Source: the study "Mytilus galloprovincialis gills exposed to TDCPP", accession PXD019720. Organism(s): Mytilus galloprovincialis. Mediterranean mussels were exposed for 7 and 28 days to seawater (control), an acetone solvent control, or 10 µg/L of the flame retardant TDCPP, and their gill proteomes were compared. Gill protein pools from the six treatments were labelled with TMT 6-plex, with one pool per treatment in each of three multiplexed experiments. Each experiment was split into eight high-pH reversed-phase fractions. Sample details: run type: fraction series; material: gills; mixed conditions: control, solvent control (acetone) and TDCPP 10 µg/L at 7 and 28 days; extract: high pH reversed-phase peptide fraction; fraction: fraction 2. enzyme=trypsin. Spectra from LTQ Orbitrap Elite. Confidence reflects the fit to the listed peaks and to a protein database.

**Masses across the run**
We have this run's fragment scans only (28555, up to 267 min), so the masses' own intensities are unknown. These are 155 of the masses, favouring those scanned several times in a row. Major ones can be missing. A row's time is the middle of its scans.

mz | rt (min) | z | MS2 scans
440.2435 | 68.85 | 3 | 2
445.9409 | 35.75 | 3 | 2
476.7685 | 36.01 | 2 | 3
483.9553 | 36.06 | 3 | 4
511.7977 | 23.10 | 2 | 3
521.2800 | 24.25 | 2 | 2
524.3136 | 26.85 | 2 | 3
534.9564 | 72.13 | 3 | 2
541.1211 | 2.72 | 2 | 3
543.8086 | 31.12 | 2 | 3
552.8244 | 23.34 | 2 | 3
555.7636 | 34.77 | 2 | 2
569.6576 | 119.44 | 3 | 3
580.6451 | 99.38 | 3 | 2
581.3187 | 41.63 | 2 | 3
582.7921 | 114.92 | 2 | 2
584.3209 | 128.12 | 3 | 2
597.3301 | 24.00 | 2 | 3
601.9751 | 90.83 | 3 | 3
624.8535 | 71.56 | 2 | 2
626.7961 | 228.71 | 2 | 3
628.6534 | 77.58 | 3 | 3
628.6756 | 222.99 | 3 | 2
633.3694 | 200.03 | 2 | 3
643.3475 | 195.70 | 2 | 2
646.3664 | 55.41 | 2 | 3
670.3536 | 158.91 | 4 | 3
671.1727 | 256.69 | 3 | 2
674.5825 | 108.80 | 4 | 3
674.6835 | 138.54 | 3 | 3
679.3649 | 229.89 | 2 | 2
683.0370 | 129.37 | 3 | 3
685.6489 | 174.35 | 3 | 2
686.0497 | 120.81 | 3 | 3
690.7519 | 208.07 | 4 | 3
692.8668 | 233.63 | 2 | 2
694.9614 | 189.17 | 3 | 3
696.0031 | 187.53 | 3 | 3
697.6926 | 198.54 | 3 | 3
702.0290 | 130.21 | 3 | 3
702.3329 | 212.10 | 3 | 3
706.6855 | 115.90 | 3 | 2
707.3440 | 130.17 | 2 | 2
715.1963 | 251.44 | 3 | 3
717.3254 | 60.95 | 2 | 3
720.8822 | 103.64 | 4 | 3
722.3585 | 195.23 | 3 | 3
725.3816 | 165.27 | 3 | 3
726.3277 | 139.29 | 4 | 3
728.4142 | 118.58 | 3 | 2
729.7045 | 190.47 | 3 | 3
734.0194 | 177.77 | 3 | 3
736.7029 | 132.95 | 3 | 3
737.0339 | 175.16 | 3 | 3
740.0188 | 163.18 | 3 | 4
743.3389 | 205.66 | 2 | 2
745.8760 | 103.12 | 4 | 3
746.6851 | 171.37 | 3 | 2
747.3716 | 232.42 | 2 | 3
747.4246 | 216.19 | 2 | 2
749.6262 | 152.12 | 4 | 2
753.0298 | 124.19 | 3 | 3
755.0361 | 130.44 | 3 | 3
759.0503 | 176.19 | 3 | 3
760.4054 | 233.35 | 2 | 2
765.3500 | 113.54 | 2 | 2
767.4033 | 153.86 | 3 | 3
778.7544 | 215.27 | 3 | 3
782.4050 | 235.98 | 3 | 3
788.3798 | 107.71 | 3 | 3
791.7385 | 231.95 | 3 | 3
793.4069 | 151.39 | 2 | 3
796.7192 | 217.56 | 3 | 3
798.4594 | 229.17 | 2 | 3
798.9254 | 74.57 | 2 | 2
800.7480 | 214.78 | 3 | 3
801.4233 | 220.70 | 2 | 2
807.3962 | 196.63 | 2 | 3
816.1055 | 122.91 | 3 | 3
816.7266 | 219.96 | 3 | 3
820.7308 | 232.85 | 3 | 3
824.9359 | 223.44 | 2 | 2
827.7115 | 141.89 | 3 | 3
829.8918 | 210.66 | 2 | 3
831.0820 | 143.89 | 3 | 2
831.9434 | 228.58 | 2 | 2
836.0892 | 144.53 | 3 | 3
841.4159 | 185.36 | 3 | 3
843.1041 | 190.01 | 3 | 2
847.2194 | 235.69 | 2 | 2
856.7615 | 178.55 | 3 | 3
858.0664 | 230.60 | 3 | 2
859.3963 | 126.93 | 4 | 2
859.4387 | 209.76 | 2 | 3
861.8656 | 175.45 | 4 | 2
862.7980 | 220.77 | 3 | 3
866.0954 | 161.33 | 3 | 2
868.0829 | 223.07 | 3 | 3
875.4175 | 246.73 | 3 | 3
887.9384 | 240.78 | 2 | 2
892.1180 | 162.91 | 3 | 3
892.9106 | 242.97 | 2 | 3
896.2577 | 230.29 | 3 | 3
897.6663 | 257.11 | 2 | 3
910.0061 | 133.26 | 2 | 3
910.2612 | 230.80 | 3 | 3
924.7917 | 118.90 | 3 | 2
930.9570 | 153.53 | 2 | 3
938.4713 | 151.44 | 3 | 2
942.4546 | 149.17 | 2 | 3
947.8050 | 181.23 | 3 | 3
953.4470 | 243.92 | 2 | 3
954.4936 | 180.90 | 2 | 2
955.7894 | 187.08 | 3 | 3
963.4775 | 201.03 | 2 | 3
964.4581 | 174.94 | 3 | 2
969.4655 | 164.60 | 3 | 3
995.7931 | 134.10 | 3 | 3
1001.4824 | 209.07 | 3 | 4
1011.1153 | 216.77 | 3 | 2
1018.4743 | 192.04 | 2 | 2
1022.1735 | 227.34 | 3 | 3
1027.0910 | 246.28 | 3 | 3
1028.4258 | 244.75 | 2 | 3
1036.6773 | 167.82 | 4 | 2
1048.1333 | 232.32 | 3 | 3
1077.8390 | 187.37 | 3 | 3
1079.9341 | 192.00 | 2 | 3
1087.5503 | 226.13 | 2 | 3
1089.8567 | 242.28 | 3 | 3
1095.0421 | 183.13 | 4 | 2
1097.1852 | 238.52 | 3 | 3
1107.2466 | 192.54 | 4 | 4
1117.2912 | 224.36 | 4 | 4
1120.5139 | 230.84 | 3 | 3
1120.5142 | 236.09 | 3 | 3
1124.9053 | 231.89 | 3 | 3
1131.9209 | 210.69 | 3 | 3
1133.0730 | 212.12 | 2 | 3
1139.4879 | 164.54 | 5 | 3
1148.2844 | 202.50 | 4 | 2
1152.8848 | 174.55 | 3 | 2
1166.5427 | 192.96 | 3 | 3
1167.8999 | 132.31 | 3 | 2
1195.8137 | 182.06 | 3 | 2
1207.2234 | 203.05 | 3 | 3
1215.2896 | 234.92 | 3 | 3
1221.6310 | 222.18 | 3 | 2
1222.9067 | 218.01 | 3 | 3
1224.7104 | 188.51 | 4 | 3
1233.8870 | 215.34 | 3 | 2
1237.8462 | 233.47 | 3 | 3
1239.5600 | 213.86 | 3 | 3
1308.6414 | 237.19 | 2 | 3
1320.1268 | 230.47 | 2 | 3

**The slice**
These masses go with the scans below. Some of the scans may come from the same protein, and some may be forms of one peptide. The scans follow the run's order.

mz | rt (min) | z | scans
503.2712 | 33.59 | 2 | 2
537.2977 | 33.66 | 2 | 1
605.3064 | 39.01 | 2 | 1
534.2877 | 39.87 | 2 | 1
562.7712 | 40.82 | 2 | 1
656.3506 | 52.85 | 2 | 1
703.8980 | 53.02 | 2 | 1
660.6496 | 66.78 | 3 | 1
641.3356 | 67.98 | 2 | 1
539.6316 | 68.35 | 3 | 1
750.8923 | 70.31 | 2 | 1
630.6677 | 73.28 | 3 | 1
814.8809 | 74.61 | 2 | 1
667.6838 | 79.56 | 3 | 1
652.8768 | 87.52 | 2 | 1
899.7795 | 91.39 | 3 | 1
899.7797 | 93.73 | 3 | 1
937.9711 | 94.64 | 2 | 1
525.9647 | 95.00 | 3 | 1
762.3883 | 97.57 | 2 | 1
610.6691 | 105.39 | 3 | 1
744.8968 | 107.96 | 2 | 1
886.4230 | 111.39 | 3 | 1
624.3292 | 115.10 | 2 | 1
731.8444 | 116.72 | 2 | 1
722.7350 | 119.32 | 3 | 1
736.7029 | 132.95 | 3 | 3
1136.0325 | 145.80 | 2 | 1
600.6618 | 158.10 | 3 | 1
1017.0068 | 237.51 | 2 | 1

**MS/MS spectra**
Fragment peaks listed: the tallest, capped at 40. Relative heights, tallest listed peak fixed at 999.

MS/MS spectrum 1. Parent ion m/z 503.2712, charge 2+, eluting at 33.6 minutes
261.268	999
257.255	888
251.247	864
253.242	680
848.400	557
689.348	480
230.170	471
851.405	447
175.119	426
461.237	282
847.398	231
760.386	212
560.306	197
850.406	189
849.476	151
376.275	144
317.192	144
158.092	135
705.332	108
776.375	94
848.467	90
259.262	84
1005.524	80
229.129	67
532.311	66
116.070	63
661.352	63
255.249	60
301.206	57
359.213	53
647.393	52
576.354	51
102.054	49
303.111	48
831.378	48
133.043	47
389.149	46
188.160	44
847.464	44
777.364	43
Ranking:
1. [TMT6plex]-AC[Carbamidomethyl]VEAAR (confident)
From: SGNH hydrolase-type esterase domain-containing protein (MGAL_10B078216, A0A8B6DEM6)
Labelled peaks: 102.054 -> Imm-E; 133.043 -> Imm-C(cam); 158.092 -> y1-NH3; 175.119 -> y1; 229.129 -> y2-NH3; 230.170 -> cleaved tag; 301.206 -> b1; 317.192 -> y3; 389.149 -> C[Carbamidomethyl]VE internal; 461.237 -> b2; 532.311 -> a3; 560.306 -> b3; 661.352 -> a4; 689.348 -> b4; 705.332 -> y6; 760.386 -> b5

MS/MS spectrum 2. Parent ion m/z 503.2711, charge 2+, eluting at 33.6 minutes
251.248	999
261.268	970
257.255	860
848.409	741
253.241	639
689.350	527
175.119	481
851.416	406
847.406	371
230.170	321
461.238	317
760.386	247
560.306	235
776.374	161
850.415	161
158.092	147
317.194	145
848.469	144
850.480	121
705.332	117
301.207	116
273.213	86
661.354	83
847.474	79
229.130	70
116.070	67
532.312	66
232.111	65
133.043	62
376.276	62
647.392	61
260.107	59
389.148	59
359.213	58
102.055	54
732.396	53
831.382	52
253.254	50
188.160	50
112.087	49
Same precursor as scan 1 and at about the same time. Recurring here: that scan's b1, b2, b3, b4, b5, y1, y3 and y6.
Ranking:
1. [TMT6plex]-AC[Carbamidomethyl]VEAAR (confident)
From: SGNH hydrolase-type esterase domain-containing protein (MGAL_10B078216, A0A8B6DEM6)
Labelled peaks: 102.055 -> Imm-E; 112.087 -> Imm-R-NH3; 133.043 -> Imm-C(cam); 158.092 -> y1-NH3; 175.119 -> y1; 229.130 -> y2-NH3; 230.170 -> cleaved tag; 273.213 -> a1; 301.207 -> b1; 317.194 -> y3; 389.148 -> C[Carbamidomethyl]VE internal; 461.238 -> b2; 532.312 -> a3; 560.306 -> b3; 661.354 -> a4; 689.350 -> b4; 705.332 -> y6; 760.386 -> b5

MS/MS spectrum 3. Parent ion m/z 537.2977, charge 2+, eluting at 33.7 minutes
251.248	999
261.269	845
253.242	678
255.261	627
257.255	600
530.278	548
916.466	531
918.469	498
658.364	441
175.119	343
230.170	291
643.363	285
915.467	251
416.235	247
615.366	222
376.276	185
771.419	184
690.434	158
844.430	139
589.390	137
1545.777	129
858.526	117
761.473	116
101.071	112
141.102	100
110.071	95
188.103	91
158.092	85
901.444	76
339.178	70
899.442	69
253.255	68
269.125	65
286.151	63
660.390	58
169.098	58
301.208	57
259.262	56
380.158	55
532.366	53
Ranking:
1. [TMT6plex]-ADNLQQR (fairly confident)
From: Dynein heavy chain, axonemal (MGAL_10B022464, A0A8B6CV28)
Labelled peaks: 101.071 -> Imm-Q; 158.092 -> y1-NH3; 175.119 -> y1; 230.170 -> cleaved tag; 286.151 -> y2-NH3; 301.208 -> b1; 416.235 -> b2; 530.278 -> b3; 615.366 -> a4; 643.363 -> b4; 658.364 -> y5; 771.419 -> b5

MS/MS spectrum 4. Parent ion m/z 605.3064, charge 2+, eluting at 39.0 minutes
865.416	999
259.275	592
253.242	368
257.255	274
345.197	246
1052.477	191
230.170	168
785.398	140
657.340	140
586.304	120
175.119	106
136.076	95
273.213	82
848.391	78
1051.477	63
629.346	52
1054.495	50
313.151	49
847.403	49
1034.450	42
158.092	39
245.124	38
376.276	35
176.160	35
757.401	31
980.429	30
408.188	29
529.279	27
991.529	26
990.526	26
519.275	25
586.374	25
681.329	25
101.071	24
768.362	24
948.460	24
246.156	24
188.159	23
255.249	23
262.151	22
Ranking:
1. [TMT6plex]-DPSGAQYSR (confident)
From: Uncharacterized protein (MGAL_10B049750, A0A8B6F8D6)
Labelled peaks: 101.071 -> Imm-Q; 136.076 -> Imm-Y; 158.092 -> y1-NH3; 175.119 -> y1; 230.170 -> cleaved tag; 245.124 -> y2-NH3; 262.151 -> y2; 313.151 -> PSGA internal; 345.197 -> b1; 408.188 -> y3-NH3; 529.279 -> b3; 586.304 -> b4; 629.346 -> a5; 657.340 -> b5; 681.329 -> y6; 757.401 -> a6; 768.362 -> y7; 785.398 -> b6; 847.403 -> y8-H2O; 848.391 -> y8-NH3; 865.416 -> y8; 948.460 -> b7

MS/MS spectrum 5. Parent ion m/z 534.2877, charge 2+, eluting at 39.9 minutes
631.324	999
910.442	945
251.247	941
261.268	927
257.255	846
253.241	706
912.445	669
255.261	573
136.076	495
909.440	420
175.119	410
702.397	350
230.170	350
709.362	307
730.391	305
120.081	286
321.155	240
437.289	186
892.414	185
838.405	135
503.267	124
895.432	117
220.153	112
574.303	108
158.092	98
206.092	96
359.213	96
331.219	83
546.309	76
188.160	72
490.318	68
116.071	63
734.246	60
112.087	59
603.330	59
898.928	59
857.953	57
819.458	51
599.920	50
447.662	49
Ranking:
1. [TMT6plex]-EGSAGVYR (confident)
From: Sulfotransferase domain-containing protein (MGAL_10B039378, A0A8B6GB56)
Labelled peaks: 112.087 -> Imm-R-NH3; 136.076 -> Imm-Y; 158.092 -> y1-NH3; 175.119 -> y1; 230.170 -> cleaved tag; 321.155 -> y2-NH3; 331.219 -> a1; 359.213 -> b1; 503.267 -> b3; 546.309 -> a4; 574.303 -> b4; 603.330 -> a5; 631.324 -> b5; 702.397 -> a6; 709.362 -> y7; 730.391 -> b6

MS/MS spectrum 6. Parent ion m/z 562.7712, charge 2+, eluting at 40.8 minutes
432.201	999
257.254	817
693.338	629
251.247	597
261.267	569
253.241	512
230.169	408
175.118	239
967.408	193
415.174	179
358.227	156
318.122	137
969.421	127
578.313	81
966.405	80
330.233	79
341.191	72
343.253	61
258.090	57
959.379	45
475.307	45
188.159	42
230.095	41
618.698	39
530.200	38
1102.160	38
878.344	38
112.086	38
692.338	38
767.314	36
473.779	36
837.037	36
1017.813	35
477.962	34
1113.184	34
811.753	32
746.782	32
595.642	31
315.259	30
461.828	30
Ranking:
1. [TMT6plex]-QYGDPC[Carbamidomethyl]R (doubtful)
From: SUEL-type lectin domain-containing protein (MGAL_10B065918, A0A8B6CG91), if the peptide is right
Labelled peaks: 112.086 -> Imm-R-NH3; 175.118 -> y1; 230.169 -> cleaved tag; 318.122 -> y2-NH3; 330.233 -> a1; 358.227 -> b1; 415.174 -> y3-NH3; 432.201 -> y3; 530.200 -> y4-NH3; 578.313 -> b3; 693.338 -> b4; 767.314 -> y6

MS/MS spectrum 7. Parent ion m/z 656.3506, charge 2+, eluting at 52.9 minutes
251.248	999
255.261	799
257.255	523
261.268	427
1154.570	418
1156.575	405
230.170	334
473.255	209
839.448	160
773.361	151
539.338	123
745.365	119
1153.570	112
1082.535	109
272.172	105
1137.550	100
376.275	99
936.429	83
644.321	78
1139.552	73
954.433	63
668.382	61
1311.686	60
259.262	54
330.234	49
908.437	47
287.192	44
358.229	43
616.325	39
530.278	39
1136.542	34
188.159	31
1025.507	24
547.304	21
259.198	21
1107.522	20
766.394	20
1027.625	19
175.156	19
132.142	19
Ranking:
1. [TMT6plex]-GADGNEYK[TMT6plex] (confident)
From: Uncharacterized protein (MGAL_10B069791, A0A8B6BP72)
Labelled peaks: 230.170 -> cleaved tag; 259.198 -> a1; 287.192 -> b1; 330.234 -> a2; 358.229 -> b2; 376.275 -> y1; 473.255 -> b3; 530.278 -> b4; 539.338 -> y2; 616.325 -> a5; 644.321 -> b5; 668.382 -> y3; 745.365 -> a6; 773.361 -> b6; 839.448 -> y5; 908.437 -> a7; 936.429 -> b7; 1025.507 -> y7

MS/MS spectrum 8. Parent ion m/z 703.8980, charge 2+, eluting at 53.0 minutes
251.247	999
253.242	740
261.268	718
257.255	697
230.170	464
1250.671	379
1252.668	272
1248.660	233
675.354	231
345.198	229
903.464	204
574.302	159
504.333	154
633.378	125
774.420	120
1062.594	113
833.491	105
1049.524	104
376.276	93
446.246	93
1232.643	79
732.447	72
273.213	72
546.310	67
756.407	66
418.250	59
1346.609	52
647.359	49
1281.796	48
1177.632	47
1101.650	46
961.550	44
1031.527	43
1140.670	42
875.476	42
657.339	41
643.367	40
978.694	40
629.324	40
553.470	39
Ranking:
1. [TMT6plex]-DTQTVEQK[TMT6plex] (confident)
From: Ubiquitin-like domain-containing protein (MGAL_10B019503, A0A8B6FCP3)
Labelled peaks: 230.170 -> cleaved tag; 345.198 -> b1; 376.276 -> y1; 418.250 -> a2; 446.246 -> b2; 504.333 -> y2; 546.310 -> a3; 574.302 -> b3; 633.378 -> y3; 647.359 -> a4; 657.339 -> b4-H2O; 675.354 -> b4; 732.447 -> y4; 756.407 -> b5-H2O; 774.420 -> b5; 833.491 -> y5; 903.464 -> b6; 961.550 -> y6; 1031.527 -> b7; 1062.594 -> y7

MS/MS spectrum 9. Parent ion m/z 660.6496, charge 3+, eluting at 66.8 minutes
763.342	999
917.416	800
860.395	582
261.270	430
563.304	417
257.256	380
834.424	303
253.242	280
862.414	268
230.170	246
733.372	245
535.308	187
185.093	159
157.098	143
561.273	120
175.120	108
Ranking: no peptide assigned

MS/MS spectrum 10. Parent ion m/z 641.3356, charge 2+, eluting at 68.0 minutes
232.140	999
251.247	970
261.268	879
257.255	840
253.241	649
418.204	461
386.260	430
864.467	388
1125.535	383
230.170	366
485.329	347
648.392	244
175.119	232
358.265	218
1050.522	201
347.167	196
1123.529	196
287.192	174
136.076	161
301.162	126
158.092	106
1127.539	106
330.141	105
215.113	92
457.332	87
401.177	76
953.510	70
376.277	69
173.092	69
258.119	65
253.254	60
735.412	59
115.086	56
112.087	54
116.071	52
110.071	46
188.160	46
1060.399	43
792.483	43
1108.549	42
Ranking:
1. [TMT6plex]-GVVYTDAN[Deamidated]GR (confident)
From: Alpha-mannosidase (MGAL_10B028265, A0A8B6FCA2)
Labelled peaks: 112.087 -> Imm-R-NH3; 136.076 -> Imm-Y; 158.092 -> y1-NH3; 175.119 -> y1; 215.113 -> y2-NH3; 230.170 -> cleaved tag; 232.140 -> y2; 287.192 -> b1; 330.141 -> y3-NH3; 347.167 -> y3; 358.265 -> a2; 386.260 -> b2; 401.177 -> y4-NH3; 418.204 -> y4; 457.332 -> a3; 485.329 -> b3; 648.392 -> b4; 864.467 -> b6; 1050.522 -> b8

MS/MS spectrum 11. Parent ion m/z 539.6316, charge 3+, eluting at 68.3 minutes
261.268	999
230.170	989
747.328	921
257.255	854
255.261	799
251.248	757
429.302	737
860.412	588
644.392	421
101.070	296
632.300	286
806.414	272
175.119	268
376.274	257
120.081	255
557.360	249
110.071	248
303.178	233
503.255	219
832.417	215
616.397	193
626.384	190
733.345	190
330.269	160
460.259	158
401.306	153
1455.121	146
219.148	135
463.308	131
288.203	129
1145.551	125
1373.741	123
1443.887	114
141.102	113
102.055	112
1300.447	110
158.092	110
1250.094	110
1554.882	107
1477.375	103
Ranking:
1. K[TMT6plex]AQSLIDEAEQR (confident)
From: Paramyosin (O96064)
Labelled peaks: 101.070 -> Imm-Q; 102.055 -> Imm-E; 158.092 -> y1-NH3; 175.119 -> y1; 230.170 -> cleaved tag; 303.178 -> y2; 330.269 -> a1; 401.306 -> a2; 429.302 -> b2; 503.255 -> y4; 557.360 -> b3; 616.397 -> a4; 626.384 -> b4-H2O; 632.300 -> y5; 644.392 -> b4; 747.328 -> y6; 860.412 -> y7

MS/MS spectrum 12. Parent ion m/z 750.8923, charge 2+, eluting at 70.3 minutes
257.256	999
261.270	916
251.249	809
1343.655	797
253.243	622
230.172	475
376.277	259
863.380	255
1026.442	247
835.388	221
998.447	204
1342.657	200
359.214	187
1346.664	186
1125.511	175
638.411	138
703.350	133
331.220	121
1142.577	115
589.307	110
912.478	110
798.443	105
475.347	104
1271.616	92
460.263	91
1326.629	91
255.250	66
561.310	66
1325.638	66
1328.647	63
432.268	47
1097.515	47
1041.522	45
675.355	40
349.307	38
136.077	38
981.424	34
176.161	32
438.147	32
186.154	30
Ranking:
1. [TMT6plex]-ETENC[Carbamidomethyl]YVK[TMT6plex] (confident)
From: Transglutaminase C-terminal domain-containing protein (MGAL_10B033971, A0A8B6FG43)
Labelled peaks: 136.077 -> Imm-Y; 230.172 -> cleaved tag; 331.220 -> a1; 359.214 -> b1; 376.277 -> y1; 432.268 -> a2; 438.147 -> NC[Carbamidomethyl]Y internal; 460.263 -> b2; 475.347 -> y2; 561.310 -> a3; 589.307 -> b3; 638.411 -> y3; 675.355 -> a4; 703.350 -> b4; 798.443 -> y4; 835.388 -> a5; 863.380 -> b5; 912.478 -> y5; 998.447 -> a6; 1026.442 -> b6; 1041.522 -> y6; 1097.515 -> a7; 1125.511 -> b7; 1142.577 -> y7

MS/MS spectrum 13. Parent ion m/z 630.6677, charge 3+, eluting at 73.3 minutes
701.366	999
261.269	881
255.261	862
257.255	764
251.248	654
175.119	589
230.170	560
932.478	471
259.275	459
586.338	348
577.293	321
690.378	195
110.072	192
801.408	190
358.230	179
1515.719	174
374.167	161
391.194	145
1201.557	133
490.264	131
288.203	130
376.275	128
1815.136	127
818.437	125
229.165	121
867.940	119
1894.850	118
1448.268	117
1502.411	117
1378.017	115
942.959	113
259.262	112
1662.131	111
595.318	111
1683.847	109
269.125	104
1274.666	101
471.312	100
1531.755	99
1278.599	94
Ranking:
1. [TMT6plex]-QLDDTRNQLSVSER (confident)
From: Paramyosin (O96064)
Labelled peaks: 175.119 -> y1; 230.170 -> cleaved tag; 358.230 -> b1; 374.167 -> y3-NH3; 391.194 -> y3; 471.312 -> b2; 490.264 -> y4; 577.293 -> y5; 586.338 -> b3; 595.318 -> y10++; 690.378 -> y6; 701.366 -> b4; 801.408 -> y7-NH3; 818.437 -> y7; 932.478 -> y8

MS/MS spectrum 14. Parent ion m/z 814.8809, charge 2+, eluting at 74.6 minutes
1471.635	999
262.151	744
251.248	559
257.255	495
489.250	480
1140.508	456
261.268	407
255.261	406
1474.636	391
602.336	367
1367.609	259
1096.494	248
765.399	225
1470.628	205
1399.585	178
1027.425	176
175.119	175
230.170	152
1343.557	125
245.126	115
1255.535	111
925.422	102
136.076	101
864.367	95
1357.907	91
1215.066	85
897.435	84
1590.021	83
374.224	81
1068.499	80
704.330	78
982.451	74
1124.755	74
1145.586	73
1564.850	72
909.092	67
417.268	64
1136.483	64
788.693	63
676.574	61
Ranking:
1. [TMT6plex]-GSDIYC[Carbamidomethyl]GNVGDSR (confident)
From: protein-serine/threonine phosphatase (MGAL_10B065478, A0A8B6DY44)
Labelled peaks: 136.076 -> Imm-Y; 175.119 -> y1; 230.170 -> cleaved tag; 245.126 -> y2-NH3; 262.151 -> y2; 374.224 -> b2; 489.250 -> b3; 602.336 -> b4; 704.330 -> y7; 765.399 -> b5; 864.367 -> y8; 897.435 -> a6; 925.422 -> b6; 982.451 -> b7; 1027.425 -> y9; 1068.499 -> a8; 1096.494 -> b8; 1140.508 -> y10; 1255.535 -> y11; 1367.609 -> b11

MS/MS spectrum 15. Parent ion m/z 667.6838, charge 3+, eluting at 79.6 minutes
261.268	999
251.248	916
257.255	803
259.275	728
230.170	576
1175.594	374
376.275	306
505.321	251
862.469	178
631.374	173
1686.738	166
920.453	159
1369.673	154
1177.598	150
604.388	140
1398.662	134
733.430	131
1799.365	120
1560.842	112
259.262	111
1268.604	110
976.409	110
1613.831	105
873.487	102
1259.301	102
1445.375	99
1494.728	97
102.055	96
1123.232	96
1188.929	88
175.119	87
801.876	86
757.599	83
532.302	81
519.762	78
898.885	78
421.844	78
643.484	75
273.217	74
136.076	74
Ranking:
1. [TMT6plex]-YRVC[Carbamidomethyl]ETTEEVEK[TMT6plex] (confident)
From: Succinate--CoA ligase [ADP-forming] subunit beta, mitochondrial (MGAL_10B061959, A0A8B6DSZ3)
Labelled peaks: 102.055 -> Imm-E; 136.076 -> Imm-Y; 230.170 -> cleaved tag; 376.275 -> y1; 505.321 -> y2; 519.762 -> b6++; 532.302 -> b2-NH3; 604.388 -> y3; 631.374 -> b3-NH3; 733.430 -> y4; 862.469 -> y5; 920.453 -> b5-NH3; 1175.594 -> y8-H2O; 1268.604 -> b8

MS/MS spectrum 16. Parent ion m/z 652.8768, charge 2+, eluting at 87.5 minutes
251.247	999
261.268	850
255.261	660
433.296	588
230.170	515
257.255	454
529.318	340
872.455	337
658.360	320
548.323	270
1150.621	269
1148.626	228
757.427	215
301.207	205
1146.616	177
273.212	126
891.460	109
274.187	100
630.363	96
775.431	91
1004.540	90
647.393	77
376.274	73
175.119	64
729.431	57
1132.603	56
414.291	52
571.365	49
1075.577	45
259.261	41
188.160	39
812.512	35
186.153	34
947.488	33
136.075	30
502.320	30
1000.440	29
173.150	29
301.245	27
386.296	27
Ranking:
1. [TMT6plex]-ALDEVN[Deamidated]GK[TMT6plex] (confident)
From: Outer dynein arm-docking complex subunit 4 (MGAL_10B020476, A0A8B6DN15)
Labelled peaks: 230.170 -> cleaved tag; 273.212 -> a1; 301.207 -> b1; 376.274 -> y1; 386.296 -> a2; 414.291 -> b2; 433.296 -> y2; 529.318 -> b3; 548.323 -> y3; 630.363 -> y4-NH3; 647.393 -> y4; 658.360 -> b4; 729.431 -> a5; 757.427 -> b5; 872.455 -> b6; 891.460 -> y6; 1004.540 -> y7

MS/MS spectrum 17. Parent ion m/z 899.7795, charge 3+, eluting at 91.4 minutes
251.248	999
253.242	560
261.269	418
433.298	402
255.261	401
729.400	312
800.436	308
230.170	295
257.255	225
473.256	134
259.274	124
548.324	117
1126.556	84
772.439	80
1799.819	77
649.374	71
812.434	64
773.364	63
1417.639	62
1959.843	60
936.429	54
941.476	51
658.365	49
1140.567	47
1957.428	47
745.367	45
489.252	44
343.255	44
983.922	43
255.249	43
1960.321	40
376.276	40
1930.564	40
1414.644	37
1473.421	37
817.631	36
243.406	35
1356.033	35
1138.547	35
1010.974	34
Compared with scan 7, this peptide measures about 1385.63 Da heavier. Shared peaks include scan 7's b3, b6, b7 and y1.
Ranking:
1. [TMT6plex]-GADGNEYK[TMT6plex]YDNAEYTN[Deamidated]GK[TMT6plex] (confident)
From: Uncharacterized protein (MGAL_10B069791, A0A8B6BP72)
Labelled peaks: 230.170 -> cleaved tag; 376.276 -> y1; 433.298 -> y2; 473.256 -> b3; 548.324 -> y3; 649.374 -> y4; 745.367 -> a6; 773.364 -> b6; 812.434 -> y5; 936.429 -> b7; 941.476 -> y6; 1126.556 -> y8

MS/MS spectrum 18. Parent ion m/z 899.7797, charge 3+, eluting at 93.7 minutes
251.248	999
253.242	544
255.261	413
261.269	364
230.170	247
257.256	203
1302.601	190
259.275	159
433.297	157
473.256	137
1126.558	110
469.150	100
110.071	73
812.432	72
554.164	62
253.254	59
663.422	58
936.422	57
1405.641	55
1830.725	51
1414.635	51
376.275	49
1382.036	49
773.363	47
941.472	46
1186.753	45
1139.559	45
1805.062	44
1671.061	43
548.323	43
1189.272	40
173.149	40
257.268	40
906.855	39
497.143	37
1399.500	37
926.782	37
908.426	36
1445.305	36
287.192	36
Same precursor as scan 17, but 2 min later. Shared peaks include that scan's b6, b7, y1, y2, y3, y5, y6 and y8.
Ranking:
1. [TMT6plex]-GADGNEYK[TMT6plex]YDNAEYTN[Deamidated]GK[TMT6plex] (confident)
From: Uncharacterized protein (MGAL_10B069791, A0A8B6BP72)
Labelled peaks: 230.170 -> cleaved tag; 287.192 -> b1; 376.275 -> y1; 433.297 -> y2; 473.256 -> b3; 548.323 -> y3; 773.363 -> b6; 812.432 -> y5; 908.426 -> a7; 936.422 -> b7; 941.472 -> y6; 1126.558 -> y8

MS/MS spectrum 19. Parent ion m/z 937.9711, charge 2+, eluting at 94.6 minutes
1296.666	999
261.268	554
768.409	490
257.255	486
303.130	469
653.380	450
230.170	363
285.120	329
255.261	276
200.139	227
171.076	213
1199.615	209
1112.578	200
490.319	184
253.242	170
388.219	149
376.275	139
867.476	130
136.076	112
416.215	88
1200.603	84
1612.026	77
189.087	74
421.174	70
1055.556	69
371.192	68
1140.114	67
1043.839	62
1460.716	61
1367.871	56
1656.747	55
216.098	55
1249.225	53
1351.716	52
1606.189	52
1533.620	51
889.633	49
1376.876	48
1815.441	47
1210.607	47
Ranking:
1. STNIYPSGSTVDYNK[TMT6plex] (confident)
From: Uncharacterized protein (MGAL_10B081996, A0A8B6C387)
Labelled peaks: 136.076 -> Imm-Y; 171.076 -> b2-H2O; 189.087 -> b2; 216.098 -> TN internal; 230.170 -> cleaved tag; 285.120 -> b3-H2O; 303.130 -> b3; 376.275 -> y1; 388.219 -> a4; 416.215 -> b4; 490.319 -> y2; 653.380 -> y3; 768.409 -> y4; 867.476 -> y5; 1055.556 -> y7; 1112.578 -> y8; 1199.615 -> y9; 1296.666 -> y10

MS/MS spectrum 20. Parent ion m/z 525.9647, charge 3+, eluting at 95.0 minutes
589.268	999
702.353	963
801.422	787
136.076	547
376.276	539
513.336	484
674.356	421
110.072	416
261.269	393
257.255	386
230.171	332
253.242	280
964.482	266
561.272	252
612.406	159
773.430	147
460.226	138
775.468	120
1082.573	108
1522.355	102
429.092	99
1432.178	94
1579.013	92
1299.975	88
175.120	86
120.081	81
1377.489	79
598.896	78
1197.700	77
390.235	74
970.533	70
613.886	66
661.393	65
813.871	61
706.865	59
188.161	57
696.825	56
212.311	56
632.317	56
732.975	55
Ranking:
1. [TMT6plex]-DDEIVYVHK[TMT6plex] (confident)
From: Receptor-type tyrosine-protein phosphatase N (MGAL_10B058537, A0A8B6CB66)
Labelled peaks: 110.072 -> Imm-H; 136.076 -> Imm-Y; 230.171 -> cleaved tag; 376.276 -> y1; 460.226 -> b2; 513.336 -> y2; 561.272 -> a3; 589.268 -> b3; 612.406 -> y3; 674.356 -> a4; 702.353 -> b4; 773.430 -> a5; 775.468 -> y4; 801.422 -> b5; 964.482 -> b6

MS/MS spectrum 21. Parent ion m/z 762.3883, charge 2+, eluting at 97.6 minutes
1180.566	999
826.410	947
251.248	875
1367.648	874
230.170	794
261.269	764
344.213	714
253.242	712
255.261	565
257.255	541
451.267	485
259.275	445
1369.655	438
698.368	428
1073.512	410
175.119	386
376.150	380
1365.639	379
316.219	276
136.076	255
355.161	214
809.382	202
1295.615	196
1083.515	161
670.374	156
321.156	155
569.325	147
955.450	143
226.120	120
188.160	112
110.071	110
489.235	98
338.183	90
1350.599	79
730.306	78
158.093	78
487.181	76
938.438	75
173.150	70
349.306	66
Ranking:
1. [TMT6plex]-NPQEPYDIYR (confident)
From: Uncharacterized protein (MGAL_10B059427, A0A8B6BHI6)
Labelled peaks: 136.076 -> Imm-Y; 158.093 -> y1-NH3; 175.119 -> y1; 226.120 -> PQ internal; 230.170 -> cleaved tag; 316.219 -> a1; 321.156 -> y2-NH3; 338.183 -> y2; 344.213 -> b1; 355.161 -> PQE internal; 376.150 -> PYD internal; 451.267 -> y3; 489.235 -> PYDI internal; 569.325 -> b3; 670.374 -> a4; 698.368 -> b4; 730.306 -> PQEPYD internal; 809.382 -> y6-NH3; 826.410 -> y6; 955.450 -> y7; 1073.512 -> b7; 1083.515 -> y8; 1180.566 -> y9

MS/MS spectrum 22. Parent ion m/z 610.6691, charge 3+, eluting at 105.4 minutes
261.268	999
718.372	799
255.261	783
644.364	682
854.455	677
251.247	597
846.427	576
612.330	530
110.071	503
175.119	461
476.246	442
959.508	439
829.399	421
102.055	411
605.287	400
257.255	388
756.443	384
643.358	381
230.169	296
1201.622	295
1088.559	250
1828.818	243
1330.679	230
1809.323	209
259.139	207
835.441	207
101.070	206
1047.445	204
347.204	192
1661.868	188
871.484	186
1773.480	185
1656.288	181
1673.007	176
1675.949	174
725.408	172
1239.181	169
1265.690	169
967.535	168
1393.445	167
Ranking:
1. [TMT6plex]-NRELELQLEEATR (confident)
From: Paramyosin (O96064)
Labelled peaks: 101.070 -> Imm-Q; 102.055 -> Imm-E; 175.119 -> y1; 230.169 -> cleaved tag; 259.139 -> y2-NH3; 347.204 -> y3; 476.246 -> y4; 605.287 -> y5; 612.330 -> b3-NH3; 718.372 -> y6; 725.408 -> b4-NH3; 829.399 -> y7-NH3; 846.427 -> y7; 854.455 -> b5-NH3; 871.484 -> b5; 959.508 -> y8; 967.535 -> b6-NH3; 1088.559 -> y9; 1330.679 -> y11

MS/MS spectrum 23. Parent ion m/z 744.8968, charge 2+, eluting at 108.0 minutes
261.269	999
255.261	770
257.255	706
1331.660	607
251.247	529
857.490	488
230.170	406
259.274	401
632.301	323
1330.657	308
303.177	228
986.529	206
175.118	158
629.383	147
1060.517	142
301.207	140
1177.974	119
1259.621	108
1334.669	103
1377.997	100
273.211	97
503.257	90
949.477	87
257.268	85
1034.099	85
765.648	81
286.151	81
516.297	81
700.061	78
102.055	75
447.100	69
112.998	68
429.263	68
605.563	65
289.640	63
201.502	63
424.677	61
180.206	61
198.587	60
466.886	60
Compared with scan 11, this peptide measures about 128.09 Da lighter. The peaks in common include scan 11's y1, y2, y4 and y5. Shifted by that mass: scan 11's b2 to 301.207 (b1 here), b3 to 429.263 (b2 here), b4 to 516.297 (b3 here).
Ranking:
1. [TMT6plex]-AQSLIDEAEQR (confident)
From: Paramyosin (O96064)
Labelled peaks: 102.055 -> Imm-E; 175.118 -> y1; 230.170 -> cleaved tag; 273.211 -> a1; 286.151 -> y2-NH3; 301.207 -> b1; 303.177 -> y2; 429.263 -> b2; 503.257 -> y4; 516.297 -> b3; 629.383 -> b4; 632.301 -> y5; 857.490 -> b6; 986.529 -> b7; 1060.517 -> y9

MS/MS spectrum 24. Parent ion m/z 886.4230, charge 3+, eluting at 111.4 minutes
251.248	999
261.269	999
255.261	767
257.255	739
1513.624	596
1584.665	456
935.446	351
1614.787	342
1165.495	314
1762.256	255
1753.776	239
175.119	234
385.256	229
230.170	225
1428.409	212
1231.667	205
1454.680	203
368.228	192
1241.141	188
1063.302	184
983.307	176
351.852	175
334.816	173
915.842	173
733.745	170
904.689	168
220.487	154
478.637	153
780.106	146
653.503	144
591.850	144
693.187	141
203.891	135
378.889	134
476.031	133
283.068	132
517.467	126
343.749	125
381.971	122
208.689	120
Ranking:
1. [TMT6plex]-C[Carbamidomethyl]K[TMT6plex]GPGDASNFDDYEEEPLR (fairly confident)
From: cAMP-dependent protein kinase (MGAL_10B009927, A0A8B6GIT1)
Labelled peaks: 175.119 -> y1; 230.170 -> cleaved tag; 368.228 -> y3-NH3; 385.256 -> y3; 935.446 -> y7; 1165.495 -> y9; 1231.667 -> b8; 1513.624 -> y12; 1584.665 -> y13

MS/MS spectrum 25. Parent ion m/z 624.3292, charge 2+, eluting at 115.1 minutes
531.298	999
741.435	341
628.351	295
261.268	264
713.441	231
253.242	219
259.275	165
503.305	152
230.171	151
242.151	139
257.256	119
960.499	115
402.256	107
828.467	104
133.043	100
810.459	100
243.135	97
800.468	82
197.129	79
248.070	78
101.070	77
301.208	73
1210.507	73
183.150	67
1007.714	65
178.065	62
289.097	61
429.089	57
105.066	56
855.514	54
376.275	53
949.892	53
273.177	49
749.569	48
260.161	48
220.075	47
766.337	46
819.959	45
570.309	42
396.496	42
Ranking:
1. [TMT6plex]-ATEPISC[Carbamidomethyl]QI (confident)
From: Uncharacterized protein (MGAL_10B009064, A0A8B6CV55)
Labelled peaks: 101.070 -> Imm-Q; 133.043 -> Imm-C(cam); 220.075 -> SC[Carbamidomethyl]-CO internal; 230.171 -> cleaved tag; 242.151 -> y2-H2O; 243.135 -> y2-NH3; 248.070 -> SC[Carbamidomethyl] internal; 260.161 -> y2; 289.097 -> C[Carbamidomethyl]Q internal; 301.208 -> b1; 402.256 -> b2; 503.305 -> a3; 531.298 -> b3; 628.351 -> b4; 713.441 -> a5; 741.435 -> b5; 800.468 -> a6; 810.459 -> b6-H2O; 828.467 -> b6

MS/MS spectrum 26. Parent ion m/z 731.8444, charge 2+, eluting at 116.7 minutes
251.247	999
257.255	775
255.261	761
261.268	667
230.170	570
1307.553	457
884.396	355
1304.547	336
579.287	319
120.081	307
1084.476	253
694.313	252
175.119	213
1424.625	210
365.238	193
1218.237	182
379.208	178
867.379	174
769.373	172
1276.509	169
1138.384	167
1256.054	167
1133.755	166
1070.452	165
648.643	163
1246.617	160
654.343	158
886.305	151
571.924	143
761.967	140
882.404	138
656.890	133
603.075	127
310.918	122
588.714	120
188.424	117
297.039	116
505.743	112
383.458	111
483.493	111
Ranking:
1. [TMT6plex]-YFNDDAEFGR (confident)
From: Arachidonate 5-lipoxygenase (MGAL_10B010677, A0A8B6DXU4)
Labelled peaks: 120.081 -> Imm-F; 175.119 -> y1; 230.170 -> cleaved tag; 365.238 -> a1; 379.208 -> y3; 579.287 -> y5; 654.343 -> b3; 694.313 -> y6; 769.373 -> b4; 867.379 -> b5-NH3; 884.396 -> b5; 1070.452 -> y9; 1084.476 -> b7

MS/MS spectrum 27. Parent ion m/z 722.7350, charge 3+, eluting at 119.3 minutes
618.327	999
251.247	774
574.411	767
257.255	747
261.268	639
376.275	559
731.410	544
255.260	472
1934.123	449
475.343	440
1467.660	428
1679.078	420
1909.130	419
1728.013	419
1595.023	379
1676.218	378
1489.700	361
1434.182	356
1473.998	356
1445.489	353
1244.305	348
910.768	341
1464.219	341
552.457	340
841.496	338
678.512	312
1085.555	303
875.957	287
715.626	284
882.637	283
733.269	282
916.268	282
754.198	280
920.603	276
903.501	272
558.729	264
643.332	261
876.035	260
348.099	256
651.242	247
Ranking:
1. [TMT6plex]-STAELATETGSTDVVVK[TMT6plex] (fairly confident)
From: Succinate--CoA ligase [ADP-forming] subunit beta, mitochondrial (MGAL_10B061959, A0A8B6DSZ3)
Labelled peaks: 376.275 -> y1; 475.343 -> y2; 574.411 -> y3; 618.327 -> b4; 731.410 -> b5; 903.501 -> b7

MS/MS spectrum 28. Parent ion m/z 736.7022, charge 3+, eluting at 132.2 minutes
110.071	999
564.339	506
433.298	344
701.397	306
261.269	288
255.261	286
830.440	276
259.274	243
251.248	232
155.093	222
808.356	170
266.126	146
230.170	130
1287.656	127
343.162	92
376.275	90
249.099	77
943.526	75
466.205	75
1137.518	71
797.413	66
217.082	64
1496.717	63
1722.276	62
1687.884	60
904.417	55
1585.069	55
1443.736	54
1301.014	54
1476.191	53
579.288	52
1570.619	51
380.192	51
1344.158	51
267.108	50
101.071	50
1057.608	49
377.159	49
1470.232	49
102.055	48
Ranking:
1. HQEALNDLTDQLEHMGK[TMT6plex] (confident)
From: Paramyosin (O96064)
Labelled peaks: 101.071 -> Imm-Q; 102.055 -> Imm-E; 110.071 -> Imm-H; 217.082 -> TD internal; 230.170 -> cleaved tag; 249.099 -> b2-NH3; 266.126 -> b2; 267.108 -> EH internal; 343.162 -> LND internal; 376.275 -> y1; 377.159 -> b3-H2O; 380.192 -> LEH internal; 433.298 -> y2; 466.205 -> b4; 564.339 -> y3; 579.288 -> b5; 701.397 -> y4; 808.356 -> b7; 830.440 -> y5; 904.417 -> b8-NH3; 943.526 -> y6; 1137.518 -> b10; 1287.656 -> y9

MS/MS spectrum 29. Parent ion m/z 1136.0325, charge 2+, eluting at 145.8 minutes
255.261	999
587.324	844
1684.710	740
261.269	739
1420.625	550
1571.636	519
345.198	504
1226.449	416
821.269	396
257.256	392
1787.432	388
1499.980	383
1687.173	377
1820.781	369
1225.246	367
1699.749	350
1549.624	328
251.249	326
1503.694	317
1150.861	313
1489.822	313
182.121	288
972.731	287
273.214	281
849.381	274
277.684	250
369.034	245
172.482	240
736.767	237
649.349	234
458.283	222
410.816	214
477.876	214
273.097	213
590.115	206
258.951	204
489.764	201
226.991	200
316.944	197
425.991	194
Ranking:
1. [TMT6plex]-DLELSC[Carbamidomethyl]AQFEATEQNMR (fairly confident)
From: Paramyosin (O96064)
Labelled peaks: 345.198 -> b1; 458.283 -> b2; 587.324 -> b3; 849.381 -> y7; 1571.636 -> y13; 1684.710 -> y14

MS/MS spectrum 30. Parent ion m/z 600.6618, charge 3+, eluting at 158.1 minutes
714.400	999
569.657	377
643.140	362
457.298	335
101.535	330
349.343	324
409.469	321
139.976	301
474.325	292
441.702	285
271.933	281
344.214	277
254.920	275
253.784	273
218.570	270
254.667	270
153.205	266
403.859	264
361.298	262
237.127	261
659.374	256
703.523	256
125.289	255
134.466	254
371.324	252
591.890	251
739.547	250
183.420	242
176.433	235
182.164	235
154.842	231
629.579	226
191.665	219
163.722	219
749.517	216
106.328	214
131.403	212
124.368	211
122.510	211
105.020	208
Ranking:
1. [TMT6plex]-GGLQEVAEQLEIER (fairly confident)
From: poly(A)-specific ribonuclease (MGAL_10B048020, A0A126Q9D0)
Labelled peaks: 344.214 -> b2; 457.298 -> b3; 659.374 -> y5; 714.400 -> b5

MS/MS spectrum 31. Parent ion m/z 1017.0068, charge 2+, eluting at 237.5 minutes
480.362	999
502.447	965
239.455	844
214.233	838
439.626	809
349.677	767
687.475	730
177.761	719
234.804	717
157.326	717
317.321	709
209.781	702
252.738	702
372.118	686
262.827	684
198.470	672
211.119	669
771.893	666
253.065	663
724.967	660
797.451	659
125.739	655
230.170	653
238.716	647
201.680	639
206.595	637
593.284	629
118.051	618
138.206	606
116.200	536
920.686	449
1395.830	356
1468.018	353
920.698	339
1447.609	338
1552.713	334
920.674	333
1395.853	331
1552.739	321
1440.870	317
Ranking: not identified

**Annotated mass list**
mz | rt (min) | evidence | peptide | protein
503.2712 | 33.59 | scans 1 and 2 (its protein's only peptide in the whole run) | [TMT6plex]-AC[Carbamidomethyl]VEAAR | SGNH hydrolase-type esterase domain-containing protein (A0A8B6DEM6) (rests on one peptide)
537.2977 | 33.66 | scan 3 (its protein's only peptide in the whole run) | [TMT6plex]-ADNLQQR | Dynein heavy chain, axonemal (A0A8B6CV28) (rests on one peptide)
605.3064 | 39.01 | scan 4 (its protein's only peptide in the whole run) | [TMT6plex]-DPSGAQYSR | Uncharacterized protein (A0A8B6F8D6) (rests on one peptide)
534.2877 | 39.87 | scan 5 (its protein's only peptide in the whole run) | [TMT6plex]-EGSAGVYR | Sulfotransferase domain-containing protein (A0A8B6GB56) (rests on one peptide)
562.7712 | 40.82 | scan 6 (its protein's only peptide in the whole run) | [TMT6plex]-QYGDPC[Carbamidomethyl]R (only a guess) | SUEL-type lectin domain-containing protein (A0A8B6CG91), if the peptide is right (rests on one peptide)
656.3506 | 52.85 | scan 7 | [TMT6plex]-GADGNEYK[TMT6plex] | Uncharacterized protein (A0A8B6BP72)
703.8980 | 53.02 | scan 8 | [TMT6plex]-DTQTVEQK[TMT6plex] | Ubiquitin-like domain-containing protein (A0A8B6FCP3)
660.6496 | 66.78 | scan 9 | unassigned | -
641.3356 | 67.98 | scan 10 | [TMT6plex]-GVVYTDAN[Deamidated]GR | Alpha-mannosidase (A0A8B6FCA2)
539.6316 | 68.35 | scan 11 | K[TMT6plex]AQSLIDEAEQR | Paramyosin (O96064)
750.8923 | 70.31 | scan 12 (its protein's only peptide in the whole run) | [TMT6plex]-ETENC[Carbamidomethyl]YVK[TMT6plex] | Transglutaminase C-terminal domain-containing protein (A0A8B6FG43) (rests on one peptide)
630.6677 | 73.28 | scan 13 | [TMT6plex]-QLDDTRNQLSVSER | Paramyosin (O96064)
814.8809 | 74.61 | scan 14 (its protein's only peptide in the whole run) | [TMT6plex]-GSDIYC[Carbamidomethyl]GNVGDSR | protein-serine/threonine phosphatase (A0A8B6DY44) (rests on one peptide)
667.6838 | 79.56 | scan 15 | [TMT6plex]-YRVC[Carbamidomethyl]ETTEEVEK[TMT6plex] | Succinate--CoA ligase [ADP-forming] subunit beta, mitochondrial (A0A8B6DSZ3)
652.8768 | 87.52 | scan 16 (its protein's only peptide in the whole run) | [TMT6plex]-ALDEVN[Deamidated]GK[TMT6plex] | Outer dynein arm-docking complex subunit 4 (A0A8B6DN15) (rests on one peptide)
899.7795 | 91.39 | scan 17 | [TMT6plex]-GADGNEYK[TMT6plex]YDNAEYTN[Deamidated]GK[TMT6plex] | Uncharacterized protein (A0A8B6BP72)
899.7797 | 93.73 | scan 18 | [TMT6plex]-GADGNEYK[TMT6plex]YDNAEYTN[Deamidated]GK[TMT6plex] | Uncharacterized protein (A0A8B6BP72)
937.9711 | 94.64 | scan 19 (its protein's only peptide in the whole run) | STNIYPSGSTVDYNK[TMT6plex] | Uncharacterized protein (A0A8B6C387) (rests on one peptide)
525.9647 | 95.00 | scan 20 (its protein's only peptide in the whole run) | [TMT6plex]-DDEIVYVHK[TMT6plex] | Receptor-type tyrosine-protein phosphatase N (A0A8B6CB66) (rests on one peptide)
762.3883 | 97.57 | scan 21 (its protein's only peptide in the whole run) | [TMT6plex]-NPQEPYDIYR | Uncharacterized protein (A0A8B6BHI6) (rests on one peptide)
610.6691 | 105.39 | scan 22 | [TMT6plex]-NRELELQLEEATR | Paramyosin (O96064)
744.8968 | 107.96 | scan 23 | [TMT6plex]-AQSLIDEAEQR | Paramyosin (O96064)
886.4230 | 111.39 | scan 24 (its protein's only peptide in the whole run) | [TMT6plex]-C[Carbamidomethyl]K[TMT6plex]GPGDASNFDDYEEEPLR | cAMP-dependent protein kinase (A0A8B6GIT1) (rests on one peptide)
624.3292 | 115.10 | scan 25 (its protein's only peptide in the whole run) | [TMT6plex]-ATEPISC[Carbamidomethyl]QI | Uncharacterized protein (A0A8B6CV55) (rests on one peptide)
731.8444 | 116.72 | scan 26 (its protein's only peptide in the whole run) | [TMT6plex]-YFNDDAEFGR | Arachidonate 5-lipoxygenase (A0A8B6DXU4) (rests on one peptide)
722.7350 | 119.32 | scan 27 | [TMT6plex]-STAELATETGSTDVVVK[TMT6plex] | Succinate--CoA ligase [ADP-forming] subunit beta, mitochondrial (A0A8B6DSZ3)
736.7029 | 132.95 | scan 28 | HQEALNDLTDQLEHMGK[TMT6plex] | Paramyosin (O96064)
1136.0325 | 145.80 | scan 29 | [TMT6plex]-DLELSC[Carbamidomethyl]AQFEATEQNMR | Paramyosin (O96064)
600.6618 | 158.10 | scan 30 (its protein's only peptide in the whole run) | [TMT6plex]-GGLQEVAEQLEIER | poly(A)-specific ribonuclease (A0A126Q9D0) (rests on one peptide)
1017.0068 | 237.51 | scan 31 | unassigned | -

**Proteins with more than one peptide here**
- Scans 7, 17 and 18: 2 peptides of Uncharacterized protein (MGAL_10B069791, A0A8B6BP72). These scans cover residues 50-67 of its 89 residues.
- Scans 11, 13, 22, 23, 28 and 29: 6 peptides of Paramyosin (O96064). These scans cover residues 102-118, 121-137, 576-602 and 824-835 of its 864 residues.
- Scans 15 and 27: 2 peptides of Succinate--CoA ligase [ADP-forming] subunit beta, mitochondrial (MGAL_10B061959, A0A8B6DSZ3). These scans cover residues 79-107 of its 483 residues.